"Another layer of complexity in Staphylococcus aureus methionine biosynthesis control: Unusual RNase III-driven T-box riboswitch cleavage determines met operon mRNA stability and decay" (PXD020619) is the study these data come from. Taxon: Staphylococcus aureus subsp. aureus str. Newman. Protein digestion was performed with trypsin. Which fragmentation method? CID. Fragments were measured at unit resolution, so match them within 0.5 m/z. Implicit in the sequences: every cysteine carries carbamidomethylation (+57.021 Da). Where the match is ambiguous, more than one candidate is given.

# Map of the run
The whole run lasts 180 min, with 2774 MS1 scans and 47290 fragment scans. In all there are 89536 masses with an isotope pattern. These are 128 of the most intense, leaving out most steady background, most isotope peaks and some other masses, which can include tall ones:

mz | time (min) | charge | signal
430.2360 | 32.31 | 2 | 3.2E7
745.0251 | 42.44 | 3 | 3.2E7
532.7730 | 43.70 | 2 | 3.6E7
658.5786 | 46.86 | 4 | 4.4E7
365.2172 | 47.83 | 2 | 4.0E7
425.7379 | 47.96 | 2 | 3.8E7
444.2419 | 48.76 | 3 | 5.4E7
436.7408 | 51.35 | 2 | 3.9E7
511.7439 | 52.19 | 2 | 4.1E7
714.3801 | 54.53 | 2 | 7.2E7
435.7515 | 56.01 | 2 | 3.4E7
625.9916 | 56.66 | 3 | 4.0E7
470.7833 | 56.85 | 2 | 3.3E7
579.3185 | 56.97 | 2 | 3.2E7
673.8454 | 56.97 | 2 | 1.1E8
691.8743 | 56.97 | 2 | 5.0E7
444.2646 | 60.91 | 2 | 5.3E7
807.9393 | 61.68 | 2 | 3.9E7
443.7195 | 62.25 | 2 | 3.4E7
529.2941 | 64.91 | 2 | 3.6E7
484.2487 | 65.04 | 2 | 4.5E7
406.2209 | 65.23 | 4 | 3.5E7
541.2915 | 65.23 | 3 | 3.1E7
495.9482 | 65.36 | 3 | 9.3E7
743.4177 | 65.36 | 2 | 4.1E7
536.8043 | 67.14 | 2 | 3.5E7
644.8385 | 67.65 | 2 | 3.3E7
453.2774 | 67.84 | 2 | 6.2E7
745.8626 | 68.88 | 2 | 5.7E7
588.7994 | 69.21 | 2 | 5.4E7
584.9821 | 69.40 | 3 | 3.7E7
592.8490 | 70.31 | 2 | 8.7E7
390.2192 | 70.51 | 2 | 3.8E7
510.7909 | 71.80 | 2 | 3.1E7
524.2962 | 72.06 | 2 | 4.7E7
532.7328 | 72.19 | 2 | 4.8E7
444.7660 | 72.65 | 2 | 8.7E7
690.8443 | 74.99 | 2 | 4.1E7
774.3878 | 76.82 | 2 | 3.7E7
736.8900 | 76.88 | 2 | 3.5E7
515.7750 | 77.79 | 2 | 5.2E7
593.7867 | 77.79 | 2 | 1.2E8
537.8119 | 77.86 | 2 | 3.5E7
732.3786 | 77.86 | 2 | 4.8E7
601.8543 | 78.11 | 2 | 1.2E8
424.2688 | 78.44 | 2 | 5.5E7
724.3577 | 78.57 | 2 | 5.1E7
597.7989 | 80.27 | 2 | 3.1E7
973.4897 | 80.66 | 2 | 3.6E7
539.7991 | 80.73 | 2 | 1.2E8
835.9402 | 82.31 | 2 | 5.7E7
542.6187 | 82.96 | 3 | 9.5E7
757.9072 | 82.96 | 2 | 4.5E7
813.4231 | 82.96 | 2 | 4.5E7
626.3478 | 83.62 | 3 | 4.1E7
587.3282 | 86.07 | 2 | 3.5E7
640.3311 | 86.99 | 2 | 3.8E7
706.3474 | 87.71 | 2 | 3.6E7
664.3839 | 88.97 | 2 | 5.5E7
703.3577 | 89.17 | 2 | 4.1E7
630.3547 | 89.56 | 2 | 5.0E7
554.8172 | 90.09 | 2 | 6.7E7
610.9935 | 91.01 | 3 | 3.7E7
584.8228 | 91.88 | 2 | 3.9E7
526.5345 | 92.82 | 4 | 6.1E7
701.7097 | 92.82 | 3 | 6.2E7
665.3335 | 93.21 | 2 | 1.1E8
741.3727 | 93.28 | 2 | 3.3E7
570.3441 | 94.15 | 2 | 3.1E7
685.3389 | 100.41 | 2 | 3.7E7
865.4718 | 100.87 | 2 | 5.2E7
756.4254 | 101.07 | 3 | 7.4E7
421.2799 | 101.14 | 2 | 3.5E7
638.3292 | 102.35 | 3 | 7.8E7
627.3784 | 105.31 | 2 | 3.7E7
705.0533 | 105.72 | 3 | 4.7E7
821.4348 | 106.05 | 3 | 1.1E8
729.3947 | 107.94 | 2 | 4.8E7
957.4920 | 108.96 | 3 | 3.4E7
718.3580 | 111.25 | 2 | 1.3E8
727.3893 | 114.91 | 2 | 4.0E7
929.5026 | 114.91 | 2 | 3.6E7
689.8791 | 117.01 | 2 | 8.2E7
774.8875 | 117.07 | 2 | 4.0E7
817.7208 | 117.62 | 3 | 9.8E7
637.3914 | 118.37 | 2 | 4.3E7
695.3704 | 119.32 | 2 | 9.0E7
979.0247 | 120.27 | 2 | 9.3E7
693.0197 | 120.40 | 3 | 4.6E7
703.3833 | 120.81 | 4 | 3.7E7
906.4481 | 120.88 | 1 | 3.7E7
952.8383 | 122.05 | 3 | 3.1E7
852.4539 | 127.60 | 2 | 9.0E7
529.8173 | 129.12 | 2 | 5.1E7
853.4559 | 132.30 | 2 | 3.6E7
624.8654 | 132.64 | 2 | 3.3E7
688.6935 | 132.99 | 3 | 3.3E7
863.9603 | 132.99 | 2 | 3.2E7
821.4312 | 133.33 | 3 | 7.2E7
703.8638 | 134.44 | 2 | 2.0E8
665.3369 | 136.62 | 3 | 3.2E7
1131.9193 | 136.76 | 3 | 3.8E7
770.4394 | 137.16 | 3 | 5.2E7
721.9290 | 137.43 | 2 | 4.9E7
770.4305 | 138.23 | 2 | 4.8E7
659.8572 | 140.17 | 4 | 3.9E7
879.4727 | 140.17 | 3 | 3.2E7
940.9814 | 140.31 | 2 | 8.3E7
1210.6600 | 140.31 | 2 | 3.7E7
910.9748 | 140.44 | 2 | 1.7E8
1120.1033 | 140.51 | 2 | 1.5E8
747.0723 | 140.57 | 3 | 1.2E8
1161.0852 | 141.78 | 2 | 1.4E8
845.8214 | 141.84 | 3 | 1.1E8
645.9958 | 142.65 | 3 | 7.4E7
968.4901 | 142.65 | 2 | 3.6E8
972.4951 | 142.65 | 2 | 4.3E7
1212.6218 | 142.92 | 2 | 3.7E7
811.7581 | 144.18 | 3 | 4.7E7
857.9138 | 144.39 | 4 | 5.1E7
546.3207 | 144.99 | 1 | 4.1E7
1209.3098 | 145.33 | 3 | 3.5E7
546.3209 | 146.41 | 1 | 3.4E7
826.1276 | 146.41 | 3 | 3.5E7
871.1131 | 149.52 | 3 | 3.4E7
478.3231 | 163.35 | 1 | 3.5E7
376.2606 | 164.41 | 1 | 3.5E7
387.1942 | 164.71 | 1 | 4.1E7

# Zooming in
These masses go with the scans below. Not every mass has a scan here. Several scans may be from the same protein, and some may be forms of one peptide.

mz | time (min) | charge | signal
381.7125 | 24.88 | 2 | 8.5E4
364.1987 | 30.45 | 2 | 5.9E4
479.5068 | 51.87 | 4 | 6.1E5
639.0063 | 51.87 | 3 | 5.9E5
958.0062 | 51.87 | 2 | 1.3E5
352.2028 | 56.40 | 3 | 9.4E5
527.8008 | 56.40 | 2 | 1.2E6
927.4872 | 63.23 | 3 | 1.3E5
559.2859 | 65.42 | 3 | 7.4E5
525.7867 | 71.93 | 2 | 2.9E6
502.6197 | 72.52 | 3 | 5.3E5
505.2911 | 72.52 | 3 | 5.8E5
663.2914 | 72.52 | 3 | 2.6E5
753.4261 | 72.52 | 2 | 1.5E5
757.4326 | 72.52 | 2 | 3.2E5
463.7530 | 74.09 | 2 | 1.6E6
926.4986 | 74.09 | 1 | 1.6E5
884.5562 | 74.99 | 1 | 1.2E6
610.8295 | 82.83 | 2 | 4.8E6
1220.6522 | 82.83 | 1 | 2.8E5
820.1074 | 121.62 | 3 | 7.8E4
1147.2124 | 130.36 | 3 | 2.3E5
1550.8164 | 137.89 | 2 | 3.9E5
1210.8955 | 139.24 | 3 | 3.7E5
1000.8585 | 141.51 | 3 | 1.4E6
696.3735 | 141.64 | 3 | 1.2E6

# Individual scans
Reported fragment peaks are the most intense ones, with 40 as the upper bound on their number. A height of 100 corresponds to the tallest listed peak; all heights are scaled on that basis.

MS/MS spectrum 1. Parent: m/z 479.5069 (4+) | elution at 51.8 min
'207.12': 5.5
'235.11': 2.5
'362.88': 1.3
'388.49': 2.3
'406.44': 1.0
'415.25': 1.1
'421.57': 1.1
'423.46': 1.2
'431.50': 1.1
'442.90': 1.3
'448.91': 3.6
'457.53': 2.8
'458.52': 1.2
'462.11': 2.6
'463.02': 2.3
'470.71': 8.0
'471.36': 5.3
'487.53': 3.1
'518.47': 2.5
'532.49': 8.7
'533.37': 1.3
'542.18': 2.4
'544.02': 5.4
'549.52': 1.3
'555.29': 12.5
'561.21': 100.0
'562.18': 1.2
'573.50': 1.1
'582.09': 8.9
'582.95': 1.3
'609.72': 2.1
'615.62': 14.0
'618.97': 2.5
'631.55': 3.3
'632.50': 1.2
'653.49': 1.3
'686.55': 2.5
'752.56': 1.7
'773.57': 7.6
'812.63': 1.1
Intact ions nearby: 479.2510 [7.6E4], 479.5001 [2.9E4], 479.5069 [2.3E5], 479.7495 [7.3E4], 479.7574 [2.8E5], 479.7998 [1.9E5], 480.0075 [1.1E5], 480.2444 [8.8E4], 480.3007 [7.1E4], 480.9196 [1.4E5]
Top hit: AYGAHNNTLGATLAGEVKK (near certain, 99%)
From: Oligopeptidase F (NWMN_0870, A0A0H3KBV6)
Ions assigned:
207.12,a2
235.11,b2
487.53,y10(2+)
518.47,y15(3+)
544.02,y11(2+)
555.29,y17-18(3+)
561.21,y17(3+)
615.62,y18(3+)
631.55,y6
632.50,y6 13C

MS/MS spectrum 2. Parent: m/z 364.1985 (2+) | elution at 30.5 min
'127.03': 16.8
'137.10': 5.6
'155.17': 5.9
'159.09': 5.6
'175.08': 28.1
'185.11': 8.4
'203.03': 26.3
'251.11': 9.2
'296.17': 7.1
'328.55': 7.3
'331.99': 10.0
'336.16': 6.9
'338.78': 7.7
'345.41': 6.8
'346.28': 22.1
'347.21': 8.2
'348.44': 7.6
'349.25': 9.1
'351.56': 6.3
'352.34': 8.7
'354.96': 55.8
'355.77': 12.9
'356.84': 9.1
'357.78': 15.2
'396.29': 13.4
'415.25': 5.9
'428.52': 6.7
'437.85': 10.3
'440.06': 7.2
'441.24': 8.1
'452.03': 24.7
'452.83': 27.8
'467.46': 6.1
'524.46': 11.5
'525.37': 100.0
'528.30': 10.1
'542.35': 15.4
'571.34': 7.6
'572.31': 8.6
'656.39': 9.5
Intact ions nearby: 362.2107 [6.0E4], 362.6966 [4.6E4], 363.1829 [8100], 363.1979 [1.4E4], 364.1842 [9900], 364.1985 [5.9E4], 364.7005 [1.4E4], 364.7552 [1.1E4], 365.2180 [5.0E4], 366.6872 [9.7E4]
Top hit: AMEGLAK(+8) (near certain, 99%)
From: Orotidine 5'-phosphate decarboxylase (pyrF, A6QGA5)
Ions assigned:
137.10,y1-18
155.17,y1
175.08,a2
185.11,b2-18
203.03,b2
354.96,p-18(2+)
396.29,y4
525.37,y5
656.39,y6

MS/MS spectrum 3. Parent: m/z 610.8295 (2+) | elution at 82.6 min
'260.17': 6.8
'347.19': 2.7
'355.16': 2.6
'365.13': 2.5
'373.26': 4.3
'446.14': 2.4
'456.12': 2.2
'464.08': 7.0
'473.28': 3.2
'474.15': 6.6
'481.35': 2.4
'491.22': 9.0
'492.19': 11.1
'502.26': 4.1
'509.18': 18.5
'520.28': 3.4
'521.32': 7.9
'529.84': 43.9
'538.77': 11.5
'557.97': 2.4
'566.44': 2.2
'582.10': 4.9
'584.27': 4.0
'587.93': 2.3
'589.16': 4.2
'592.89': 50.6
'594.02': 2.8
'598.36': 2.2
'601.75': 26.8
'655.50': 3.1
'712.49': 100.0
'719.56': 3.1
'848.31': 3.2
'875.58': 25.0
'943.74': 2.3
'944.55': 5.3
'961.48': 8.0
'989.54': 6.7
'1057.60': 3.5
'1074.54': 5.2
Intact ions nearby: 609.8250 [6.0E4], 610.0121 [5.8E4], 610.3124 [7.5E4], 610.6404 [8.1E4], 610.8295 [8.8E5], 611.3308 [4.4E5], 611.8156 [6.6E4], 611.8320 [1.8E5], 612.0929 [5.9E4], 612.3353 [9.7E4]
Top hit: GSSNYPIEILK (near certain, 99%)
From: Oligopeptidase F (NWMN_0870, A0A0H3KBV6)
Ions assigned:
260.17,y2
355.16,y3-18
373.26,y3
491.22,b5-18
492.19,b5-17
502.26,y4
509.18,b5
529.84,y9-18(2+)
538.77,y9(2+)
589.16,b6-17
598.36,y5-17
601.75,p-18(2+)
712.49,y6
848.31,b8
875.58,y7
944.55,b9-17
961.48,b9
989.54,y8
1057.60,b10-17
1074.54,b10

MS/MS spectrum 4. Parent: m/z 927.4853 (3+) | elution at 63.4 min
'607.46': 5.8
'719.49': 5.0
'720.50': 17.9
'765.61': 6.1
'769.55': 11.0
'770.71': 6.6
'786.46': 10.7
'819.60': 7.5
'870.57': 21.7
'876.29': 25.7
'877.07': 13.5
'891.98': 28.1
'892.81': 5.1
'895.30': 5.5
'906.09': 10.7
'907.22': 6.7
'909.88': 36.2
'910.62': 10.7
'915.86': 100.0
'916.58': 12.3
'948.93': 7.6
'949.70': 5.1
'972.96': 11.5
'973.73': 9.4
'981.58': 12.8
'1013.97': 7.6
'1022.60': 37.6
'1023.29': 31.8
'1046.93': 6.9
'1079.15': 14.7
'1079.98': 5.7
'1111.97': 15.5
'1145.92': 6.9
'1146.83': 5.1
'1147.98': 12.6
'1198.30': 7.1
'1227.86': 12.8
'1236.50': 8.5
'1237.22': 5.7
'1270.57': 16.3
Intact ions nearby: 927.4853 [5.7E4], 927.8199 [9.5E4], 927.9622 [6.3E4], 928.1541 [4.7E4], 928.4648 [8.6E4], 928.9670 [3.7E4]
Top hit: QLGSTHIVVGR(+10)PITQSDNPVESYHK(+8) (very likely, 90%)
From: Orotidine 5'-phosphate decarboxylase (pyrF, A6QGA5)
Ions assigned:
719.49,b7-18
765.61,y20(3+)
876.29,b24(3+)
891.98,b17-17(2+) or b17-18(2+)
895.30,y15(2+)
972.96,y17(2+)
981.58,y8
1022.60,y18(2+)
1079.15,y19(2+)
1147.98,y20(2+)
1198.30,y21(2+)
1270.57,y23(2+)

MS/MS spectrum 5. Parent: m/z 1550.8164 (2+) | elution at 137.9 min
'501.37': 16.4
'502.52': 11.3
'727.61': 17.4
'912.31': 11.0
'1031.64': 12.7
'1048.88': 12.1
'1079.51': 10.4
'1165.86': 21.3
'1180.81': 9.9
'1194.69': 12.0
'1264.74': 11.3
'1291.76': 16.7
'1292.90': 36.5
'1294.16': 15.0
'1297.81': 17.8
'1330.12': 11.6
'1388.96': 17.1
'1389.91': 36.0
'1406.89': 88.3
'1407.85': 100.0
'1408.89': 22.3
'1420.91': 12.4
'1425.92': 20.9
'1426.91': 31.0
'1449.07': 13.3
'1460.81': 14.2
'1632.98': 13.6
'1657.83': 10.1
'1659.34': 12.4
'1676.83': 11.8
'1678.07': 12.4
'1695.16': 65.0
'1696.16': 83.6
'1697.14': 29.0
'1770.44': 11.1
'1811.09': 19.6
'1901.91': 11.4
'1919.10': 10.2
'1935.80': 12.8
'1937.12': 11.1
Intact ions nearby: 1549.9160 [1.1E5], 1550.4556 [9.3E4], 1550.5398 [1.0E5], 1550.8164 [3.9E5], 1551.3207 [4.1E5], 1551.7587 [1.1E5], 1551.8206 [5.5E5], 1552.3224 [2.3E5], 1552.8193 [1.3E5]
Top hit: NVLGLEGAHSAELDPATPYPIIDLLPEQK (toss-up, 60%)
From: CTP synthase (pyrG, A6QIX1), if the peptide is right
Ions assigned:
501.37,y4
727.61,y6
1031.64,b11-18
1165.86,y10
1291.76,b13
1406.89,b14
1407.85,y12-18
1425.92,y12
1695.16,y15
1696.16,y15 13C
1919.10,b19-17

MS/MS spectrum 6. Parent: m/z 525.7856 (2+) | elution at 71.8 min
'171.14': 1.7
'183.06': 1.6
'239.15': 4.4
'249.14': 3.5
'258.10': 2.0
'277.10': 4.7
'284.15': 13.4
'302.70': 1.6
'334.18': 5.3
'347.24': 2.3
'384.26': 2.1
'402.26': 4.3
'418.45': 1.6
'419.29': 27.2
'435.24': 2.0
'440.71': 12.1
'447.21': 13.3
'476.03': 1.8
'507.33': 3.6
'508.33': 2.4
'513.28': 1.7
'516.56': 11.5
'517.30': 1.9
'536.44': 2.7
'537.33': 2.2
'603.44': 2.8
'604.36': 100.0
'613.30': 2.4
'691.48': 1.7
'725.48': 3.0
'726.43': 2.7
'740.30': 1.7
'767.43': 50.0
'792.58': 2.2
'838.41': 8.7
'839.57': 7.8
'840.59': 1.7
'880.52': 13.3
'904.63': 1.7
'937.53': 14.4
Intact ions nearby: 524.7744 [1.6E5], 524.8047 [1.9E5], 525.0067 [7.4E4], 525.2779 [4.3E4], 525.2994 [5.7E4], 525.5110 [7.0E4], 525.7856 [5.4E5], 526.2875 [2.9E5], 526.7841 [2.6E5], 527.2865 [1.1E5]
Top hit: LGLYPCSIK (near certain, 99%)
From: CTP synthase (pyrG, A6QIX1)
Ions assigned:
171.14,b2
284.15,b3
347.24,y3
384.26,y6(2+)
419.29,a4
440.71,y7(2+)
447.21,b4
507.33,y4
516.56,p-18(2+)
604.36,y5
767.43,y6
880.52,y7
937.53,y8

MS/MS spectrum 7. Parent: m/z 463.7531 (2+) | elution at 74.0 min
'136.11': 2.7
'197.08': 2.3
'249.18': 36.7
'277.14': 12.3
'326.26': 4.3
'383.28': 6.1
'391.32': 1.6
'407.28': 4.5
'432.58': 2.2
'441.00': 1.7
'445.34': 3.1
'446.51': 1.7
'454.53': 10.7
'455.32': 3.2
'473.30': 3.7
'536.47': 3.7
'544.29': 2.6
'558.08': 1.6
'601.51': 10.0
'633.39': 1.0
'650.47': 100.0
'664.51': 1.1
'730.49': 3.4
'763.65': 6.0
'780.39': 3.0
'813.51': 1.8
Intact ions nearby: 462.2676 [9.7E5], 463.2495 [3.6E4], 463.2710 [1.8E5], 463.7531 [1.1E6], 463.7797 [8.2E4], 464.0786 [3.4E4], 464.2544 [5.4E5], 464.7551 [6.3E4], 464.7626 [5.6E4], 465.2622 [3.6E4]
Top hit: YINEFLK (near certain, 98%)
From: Oligopeptidase F (NWMN_0870, A0A0H3KBV6)
Ions assigned:
249.18,a2
277.14,b2
391.32,b3
407.28,y3
454.53,p-18(2+)
536.47,y4
650.47,y5
780.39,b6

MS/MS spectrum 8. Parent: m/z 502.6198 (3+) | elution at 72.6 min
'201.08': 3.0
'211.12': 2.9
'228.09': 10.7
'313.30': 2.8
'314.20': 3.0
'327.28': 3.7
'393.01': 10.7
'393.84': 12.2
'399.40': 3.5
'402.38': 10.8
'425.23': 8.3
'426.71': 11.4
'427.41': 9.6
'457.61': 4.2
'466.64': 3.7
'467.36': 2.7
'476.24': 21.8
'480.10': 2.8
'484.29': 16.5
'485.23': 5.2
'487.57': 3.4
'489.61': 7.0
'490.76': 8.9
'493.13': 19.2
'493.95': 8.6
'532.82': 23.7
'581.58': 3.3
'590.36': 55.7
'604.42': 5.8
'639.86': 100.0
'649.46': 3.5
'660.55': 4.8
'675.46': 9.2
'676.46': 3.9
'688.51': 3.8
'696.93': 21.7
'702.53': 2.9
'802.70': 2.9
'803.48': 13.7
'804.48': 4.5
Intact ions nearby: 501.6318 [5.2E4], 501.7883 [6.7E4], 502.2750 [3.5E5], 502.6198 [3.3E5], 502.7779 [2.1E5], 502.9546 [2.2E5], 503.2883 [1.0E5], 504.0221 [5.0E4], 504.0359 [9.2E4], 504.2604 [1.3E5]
Top hit: LNVDLVNVHAAGGVK (very likely, 90%)
From: Orotidine 5'-phosphate decarboxylase (pyrF, A6QGA5)
Ions assigned:
211.12,b2-17
228.09,b2
327.28,b3
425.23,b4-17 or b8-18(2+)
426.71,y9(2+)
476.24,y10(2+)
484.29,y6-18
532.82,y11(2+)
590.36,y12(2+)
639.86,y13(2+)
696.93,y14(2+)

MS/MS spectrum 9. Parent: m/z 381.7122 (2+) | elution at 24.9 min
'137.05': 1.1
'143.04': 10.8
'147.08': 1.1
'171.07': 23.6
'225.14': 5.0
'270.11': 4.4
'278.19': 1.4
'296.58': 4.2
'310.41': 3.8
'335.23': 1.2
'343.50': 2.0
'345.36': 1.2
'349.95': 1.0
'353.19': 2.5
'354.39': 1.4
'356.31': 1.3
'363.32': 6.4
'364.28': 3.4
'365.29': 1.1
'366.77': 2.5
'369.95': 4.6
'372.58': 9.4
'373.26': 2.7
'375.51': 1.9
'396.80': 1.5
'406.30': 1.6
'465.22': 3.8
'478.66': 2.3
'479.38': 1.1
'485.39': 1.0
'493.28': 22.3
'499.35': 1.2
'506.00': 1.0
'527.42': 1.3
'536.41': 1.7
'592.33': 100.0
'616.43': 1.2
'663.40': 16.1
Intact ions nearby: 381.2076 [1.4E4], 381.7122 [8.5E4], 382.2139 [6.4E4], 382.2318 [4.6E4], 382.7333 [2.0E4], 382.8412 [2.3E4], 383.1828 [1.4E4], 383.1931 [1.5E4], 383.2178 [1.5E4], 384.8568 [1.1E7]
Top hit: VAVSQMK (near certain, 99%)
From: Copper chaperone CopZ (copZ, A6QK48)
Ions assigned:
143.04,a2
171.07,b2
270.11,b3
372.58,p-18(2+)
493.28,y4
592.33,y5
663.40,y6

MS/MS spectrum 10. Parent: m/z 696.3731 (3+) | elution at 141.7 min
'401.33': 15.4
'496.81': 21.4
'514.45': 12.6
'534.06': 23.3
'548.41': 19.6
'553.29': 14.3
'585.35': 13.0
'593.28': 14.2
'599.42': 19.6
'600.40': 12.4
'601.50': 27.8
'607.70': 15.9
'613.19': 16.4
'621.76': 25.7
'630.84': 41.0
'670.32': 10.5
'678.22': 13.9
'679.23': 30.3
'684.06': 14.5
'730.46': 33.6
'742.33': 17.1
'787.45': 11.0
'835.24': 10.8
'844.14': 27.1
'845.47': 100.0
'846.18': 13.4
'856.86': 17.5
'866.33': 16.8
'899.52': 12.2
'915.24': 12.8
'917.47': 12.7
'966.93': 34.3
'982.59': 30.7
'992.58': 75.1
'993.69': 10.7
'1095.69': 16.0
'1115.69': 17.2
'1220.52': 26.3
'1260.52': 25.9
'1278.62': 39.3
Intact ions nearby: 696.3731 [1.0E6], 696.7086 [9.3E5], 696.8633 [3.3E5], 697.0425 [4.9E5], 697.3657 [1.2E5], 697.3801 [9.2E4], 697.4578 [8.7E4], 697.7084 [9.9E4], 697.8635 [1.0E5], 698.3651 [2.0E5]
Top hit: EK(+8)VNQFLDLFDESLFVK(+8) (near certain, 99%)
From: Orotidine 5'-phosphate decarboxylase (pyrF, A6QGA5)
Ions assigned:
401.33,y3
496.81,y8(2+)
514.45,y4
548.41,b9(2+)
553.29,y9(2+)
601.50,y5
621.76,b10(2+)
679.23,b11(2+)
730.46,y6
787.45,b13(2+)
844.14,b14(2+)
845.47,y7
917.47,b15(2+)
966.93,b16(2+)
982.59,b8
992.58,y8
993.69,y8 13C
1095.69,b9

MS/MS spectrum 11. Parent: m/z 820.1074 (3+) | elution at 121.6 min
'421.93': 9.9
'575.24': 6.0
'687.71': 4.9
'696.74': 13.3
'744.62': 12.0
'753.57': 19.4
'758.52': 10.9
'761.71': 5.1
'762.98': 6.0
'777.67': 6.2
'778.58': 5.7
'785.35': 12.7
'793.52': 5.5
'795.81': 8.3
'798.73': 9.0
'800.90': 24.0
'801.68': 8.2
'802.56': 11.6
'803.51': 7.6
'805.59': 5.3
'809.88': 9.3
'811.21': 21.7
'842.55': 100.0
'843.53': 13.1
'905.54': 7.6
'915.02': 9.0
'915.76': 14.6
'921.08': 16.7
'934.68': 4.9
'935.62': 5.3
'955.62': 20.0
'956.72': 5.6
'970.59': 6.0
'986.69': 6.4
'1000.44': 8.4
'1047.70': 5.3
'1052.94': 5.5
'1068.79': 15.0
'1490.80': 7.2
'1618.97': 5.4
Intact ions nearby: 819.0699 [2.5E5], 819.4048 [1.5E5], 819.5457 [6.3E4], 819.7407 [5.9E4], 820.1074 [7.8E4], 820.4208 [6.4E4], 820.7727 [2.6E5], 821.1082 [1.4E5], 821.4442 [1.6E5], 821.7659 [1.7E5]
Top hit: unassigned

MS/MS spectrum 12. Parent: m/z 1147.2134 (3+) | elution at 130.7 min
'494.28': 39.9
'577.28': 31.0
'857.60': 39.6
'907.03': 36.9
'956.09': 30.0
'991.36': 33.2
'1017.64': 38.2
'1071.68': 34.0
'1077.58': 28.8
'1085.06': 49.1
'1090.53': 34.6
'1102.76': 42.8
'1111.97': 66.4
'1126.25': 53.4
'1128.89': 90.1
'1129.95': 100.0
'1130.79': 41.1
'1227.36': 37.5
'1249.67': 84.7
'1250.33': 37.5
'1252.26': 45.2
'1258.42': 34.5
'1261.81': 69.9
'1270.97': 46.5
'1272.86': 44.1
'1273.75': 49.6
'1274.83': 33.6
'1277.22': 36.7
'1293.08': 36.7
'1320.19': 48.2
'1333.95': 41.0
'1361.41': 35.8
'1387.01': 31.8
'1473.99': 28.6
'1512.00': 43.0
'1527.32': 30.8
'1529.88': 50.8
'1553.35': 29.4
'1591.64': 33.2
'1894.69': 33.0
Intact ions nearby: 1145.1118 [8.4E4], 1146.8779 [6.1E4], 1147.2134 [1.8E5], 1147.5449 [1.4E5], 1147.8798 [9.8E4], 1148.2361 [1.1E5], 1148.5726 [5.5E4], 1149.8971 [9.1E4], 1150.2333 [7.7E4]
Top hit: SAVESALNNIDGVTSADVNLENGQVSVQYDDSK selected as M+1 (toss-up, 55%)
From: Copper chaperone CopZ (copZ, A6QK48), if the peptide is right
Ions assigned:
991.36,y18(2+)
1085.06,y20(2+)
1249.67,b25(2+)
1277.22,y24(2+)
1293.08,b26(2+)
1333.95,y25(2+) or b27-18(2+)
1473.99,y28-18(2+)
1529.88,b16
1591.64,y30(2+)

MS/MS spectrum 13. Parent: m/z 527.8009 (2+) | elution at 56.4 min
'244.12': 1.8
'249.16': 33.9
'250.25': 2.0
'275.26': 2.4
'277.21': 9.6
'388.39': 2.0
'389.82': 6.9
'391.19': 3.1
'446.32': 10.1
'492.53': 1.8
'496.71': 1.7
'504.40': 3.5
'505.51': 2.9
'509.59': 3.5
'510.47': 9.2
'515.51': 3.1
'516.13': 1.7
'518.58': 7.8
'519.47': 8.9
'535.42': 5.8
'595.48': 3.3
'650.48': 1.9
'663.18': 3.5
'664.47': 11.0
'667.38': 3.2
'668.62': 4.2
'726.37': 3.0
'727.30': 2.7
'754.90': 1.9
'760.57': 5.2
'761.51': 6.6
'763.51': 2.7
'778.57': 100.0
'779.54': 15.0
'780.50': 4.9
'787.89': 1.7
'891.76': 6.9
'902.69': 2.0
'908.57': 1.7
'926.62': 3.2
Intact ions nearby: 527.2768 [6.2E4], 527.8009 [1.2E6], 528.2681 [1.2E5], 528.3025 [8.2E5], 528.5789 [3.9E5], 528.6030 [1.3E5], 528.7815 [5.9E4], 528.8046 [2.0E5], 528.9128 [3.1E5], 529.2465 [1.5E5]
Relative to scan 7, this peptide measures about 128.10 Da heavier. Recurring here: scan 7's b2, b3 and b6. Shifted by that mass: that scan's y3 to 535.42 (y4 here), y4 to 664.47 (y5 here), y5 to 778.57 (y6 here).
Top hit: YINEFLKK (near certain, 99%)
From: Oligopeptidase F (NWMN_0870, A0A0H3KBV6)
Ions assigned:
249.16,a2
275.26,y2
277.21,b2
388.39,y3
389.82,y6(2+)
391.19,b3
446.32,y7(2+)
535.42,y4
664.47,y5
667.38,b5
760.57,y6-18
761.51,y6-17
763.51,b6-17
778.57,y6
779.54,y6 13C
780.50,b6
908.57,b7

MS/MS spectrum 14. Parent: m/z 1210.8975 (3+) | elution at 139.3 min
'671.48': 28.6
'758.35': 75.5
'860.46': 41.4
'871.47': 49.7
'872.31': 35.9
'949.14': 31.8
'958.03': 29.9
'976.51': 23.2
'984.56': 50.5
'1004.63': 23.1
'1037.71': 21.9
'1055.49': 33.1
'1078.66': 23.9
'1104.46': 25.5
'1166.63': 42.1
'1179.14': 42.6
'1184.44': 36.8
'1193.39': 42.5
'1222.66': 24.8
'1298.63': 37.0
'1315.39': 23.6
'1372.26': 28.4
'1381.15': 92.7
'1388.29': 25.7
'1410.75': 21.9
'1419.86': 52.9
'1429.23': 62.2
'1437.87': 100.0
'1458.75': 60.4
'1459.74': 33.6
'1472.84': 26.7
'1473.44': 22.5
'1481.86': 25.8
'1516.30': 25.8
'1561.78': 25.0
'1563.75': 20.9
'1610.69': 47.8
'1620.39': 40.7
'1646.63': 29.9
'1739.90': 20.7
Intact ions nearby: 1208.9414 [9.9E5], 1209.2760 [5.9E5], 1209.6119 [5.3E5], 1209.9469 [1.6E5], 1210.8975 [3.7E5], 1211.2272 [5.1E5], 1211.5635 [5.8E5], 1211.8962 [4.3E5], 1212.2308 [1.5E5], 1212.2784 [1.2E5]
Top hit: KFQPSNSSDYTIFVAEVASTCNEALLSDYMDK (very likely, 90%)
From: Oligopeptidase F (NWMN_0870, A0A0H3KBV6)
Ions assigned:
671.48,y5
758.35,y6
871.47,y7
872.31,y7 13C
984.56,y8
1055.49,y9
1184.44,y10
1298.63,y11
1315.39,b24-18(2+)
1458.75,y12
1459.74,y12 13C
1646.63,y14

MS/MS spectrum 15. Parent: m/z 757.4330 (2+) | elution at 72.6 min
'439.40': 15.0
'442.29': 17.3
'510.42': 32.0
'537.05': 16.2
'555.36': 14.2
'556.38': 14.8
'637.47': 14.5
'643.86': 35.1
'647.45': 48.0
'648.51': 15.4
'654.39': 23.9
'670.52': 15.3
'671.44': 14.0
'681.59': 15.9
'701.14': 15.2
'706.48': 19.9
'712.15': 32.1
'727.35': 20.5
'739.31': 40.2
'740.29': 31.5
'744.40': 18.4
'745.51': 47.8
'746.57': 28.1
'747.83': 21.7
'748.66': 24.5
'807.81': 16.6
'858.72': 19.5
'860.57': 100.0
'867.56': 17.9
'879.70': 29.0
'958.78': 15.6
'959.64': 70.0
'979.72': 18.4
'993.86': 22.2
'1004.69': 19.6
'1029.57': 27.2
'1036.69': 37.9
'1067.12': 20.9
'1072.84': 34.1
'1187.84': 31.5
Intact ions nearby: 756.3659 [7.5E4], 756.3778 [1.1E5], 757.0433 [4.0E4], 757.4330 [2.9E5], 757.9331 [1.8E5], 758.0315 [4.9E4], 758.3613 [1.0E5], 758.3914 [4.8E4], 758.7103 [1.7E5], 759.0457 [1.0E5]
Relative to scan 8, the neutral mass is about 8.01 Da heavier. Moved by the same mass, divided by the ion's charge: that scan's y11(2+) to 537.05, y13(2+) to 643.86, y14(2+) to 701.14.
Top hit: LNVDLVNVHAAGGVK(+8) (near certain, 99%)
From: Orotidine 5'-phosphate decarboxylase (pyrF, A6QGA5)
Ions assigned:
439.40,y5
442.29,b4
510.42,y6
537.05,y11(2+)
555.36,b5
637.47,b6-17
643.86,y13(2+)
647.45,y7
648.51,y7 13C
654.39,b6
701.14,y14(2+)
746.57,y8
748.66,p-18(2+)
860.57,y9
867.56,b8
959.64,y10
1004.69,b9
1072.84,y11
1187.84,y12

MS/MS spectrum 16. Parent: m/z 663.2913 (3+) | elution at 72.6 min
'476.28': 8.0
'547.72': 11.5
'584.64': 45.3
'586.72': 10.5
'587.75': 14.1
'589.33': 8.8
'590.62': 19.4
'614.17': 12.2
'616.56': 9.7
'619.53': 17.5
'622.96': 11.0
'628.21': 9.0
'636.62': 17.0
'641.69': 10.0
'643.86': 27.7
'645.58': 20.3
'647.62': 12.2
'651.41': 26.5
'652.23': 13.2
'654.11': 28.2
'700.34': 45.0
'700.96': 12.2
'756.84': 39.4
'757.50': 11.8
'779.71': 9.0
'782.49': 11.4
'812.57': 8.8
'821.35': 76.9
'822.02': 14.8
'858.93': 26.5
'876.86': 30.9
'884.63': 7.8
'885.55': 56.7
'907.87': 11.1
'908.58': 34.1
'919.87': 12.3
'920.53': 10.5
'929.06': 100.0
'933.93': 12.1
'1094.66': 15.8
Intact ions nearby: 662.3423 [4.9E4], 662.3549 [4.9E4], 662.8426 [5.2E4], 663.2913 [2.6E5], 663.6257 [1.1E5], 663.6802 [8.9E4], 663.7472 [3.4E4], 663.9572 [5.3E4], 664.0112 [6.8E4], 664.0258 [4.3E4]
Top hit: MSQEILNVEGMSCGHCK(+8) (very likely, 90%)
From: Copper chaperone CopZ (copZ, A6QK48)
Ions assigned:
476.28,b4
586.72,y10(2+)
589.33,b5
643.86,y11(2+)
651.41,b12-18(2+) or y5-18
700.34,y12(2+)
756.84,y13(2+)
821.35,y14(2+)
885.55,y15(2+)
908.58,b16-18(2+)
929.06,y16(2+)

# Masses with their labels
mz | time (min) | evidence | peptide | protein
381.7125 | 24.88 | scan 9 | VAVSQMK | copZ
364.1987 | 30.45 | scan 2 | AMEGLAK(+8) | pyrF
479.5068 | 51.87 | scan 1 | AYGAHNNTLGATLAGEVKK | Oligopeptidase F (A0A0H3KBV6)
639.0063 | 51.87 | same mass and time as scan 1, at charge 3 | AYGAHNNTLGATLAGEVKK | Oligopeptidase F (A0A0H3KBV6)
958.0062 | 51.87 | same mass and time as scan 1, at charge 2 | AYGAHNNTLGATLAGEVKK | Oligopeptidase F (A0A0H3KBV6)
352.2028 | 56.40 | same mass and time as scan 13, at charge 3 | YINEFLKK | Oligopeptidase F (A0A0H3KBV6)
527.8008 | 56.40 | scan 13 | YINEFLKK | Oligopeptidase F (A0A0H3KBV6)
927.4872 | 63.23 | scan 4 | QLGSTHIVVGR(+10)PITQSDNPVESYHK(+8) | pyrF
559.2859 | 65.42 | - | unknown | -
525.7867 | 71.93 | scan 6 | LGLYPCSIK | pyrG
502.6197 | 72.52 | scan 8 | LNVDLVNVHAAGGVK | pyrF
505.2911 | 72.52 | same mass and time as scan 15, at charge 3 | LNVDLVNVHAAGGVK(+8) | pyrF
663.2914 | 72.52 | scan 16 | MSQEILNVEGMSCGHCK(+8) | copZ
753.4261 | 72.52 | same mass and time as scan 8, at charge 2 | LNVDLVNVHAAGGVK | pyrF
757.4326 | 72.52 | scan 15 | LNVDLVNVHAAGGVK(+8) | pyrF
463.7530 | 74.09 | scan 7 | YINEFLK | Oligopeptidase F (A0A0H3KBV6)
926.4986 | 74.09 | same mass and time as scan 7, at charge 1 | YINEFLK | Oligopeptidase F (A0A0H3KBV6)
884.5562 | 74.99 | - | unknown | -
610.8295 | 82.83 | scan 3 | GSSNYPIEILK | Oligopeptidase F (A0A0H3KBV6)
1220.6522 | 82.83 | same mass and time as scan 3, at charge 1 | GSSNYPIEILK | Oligopeptidase F (A0A0H3KBV6)
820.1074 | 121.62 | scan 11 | unknown | -
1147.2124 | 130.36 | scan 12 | SAVESALNNIDGVTSADVNLENGQVSVQYDDSK selected as M+1 (uncertain) | copZ, if the peptide is right
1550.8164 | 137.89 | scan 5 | NVLGLEGAHSAELDPATPYPIIDLLPEQK (uncertain) | pyrG, if the peptide is right
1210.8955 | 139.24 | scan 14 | KFQPSNSSDYTIFVAEVASTCNEALLSDYMDK | Oligopeptidase F (A0A0H3KBV6)
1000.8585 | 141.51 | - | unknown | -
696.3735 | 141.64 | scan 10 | EK(+8)VNQFLDLFDESLFVK(+8) | pyrF

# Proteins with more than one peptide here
- Scans 1, 3, 7, 13 and 14: 5 peptides of Oligopeptidase F (NWMN_0870, A0A0H3KBV6). These scans cover residues 226-244, 405-436 and 552-570 of its 602 residues.
- Scans 2, 4, 8, 10 and 15: 4 peptides of Orotidine 5'-phosphate decarboxylase (pyrF, A6QGA5). These scans cover residues 15-31, 71-92 and 199-223 of its 230 residues.
- Scans 9 and 16: 2 peptides of Copper chaperone CopZ (copZ, A6QK48). These scans cover residues 1-17 and 51-57 of its 68 residues. Scan 12 may belong here too.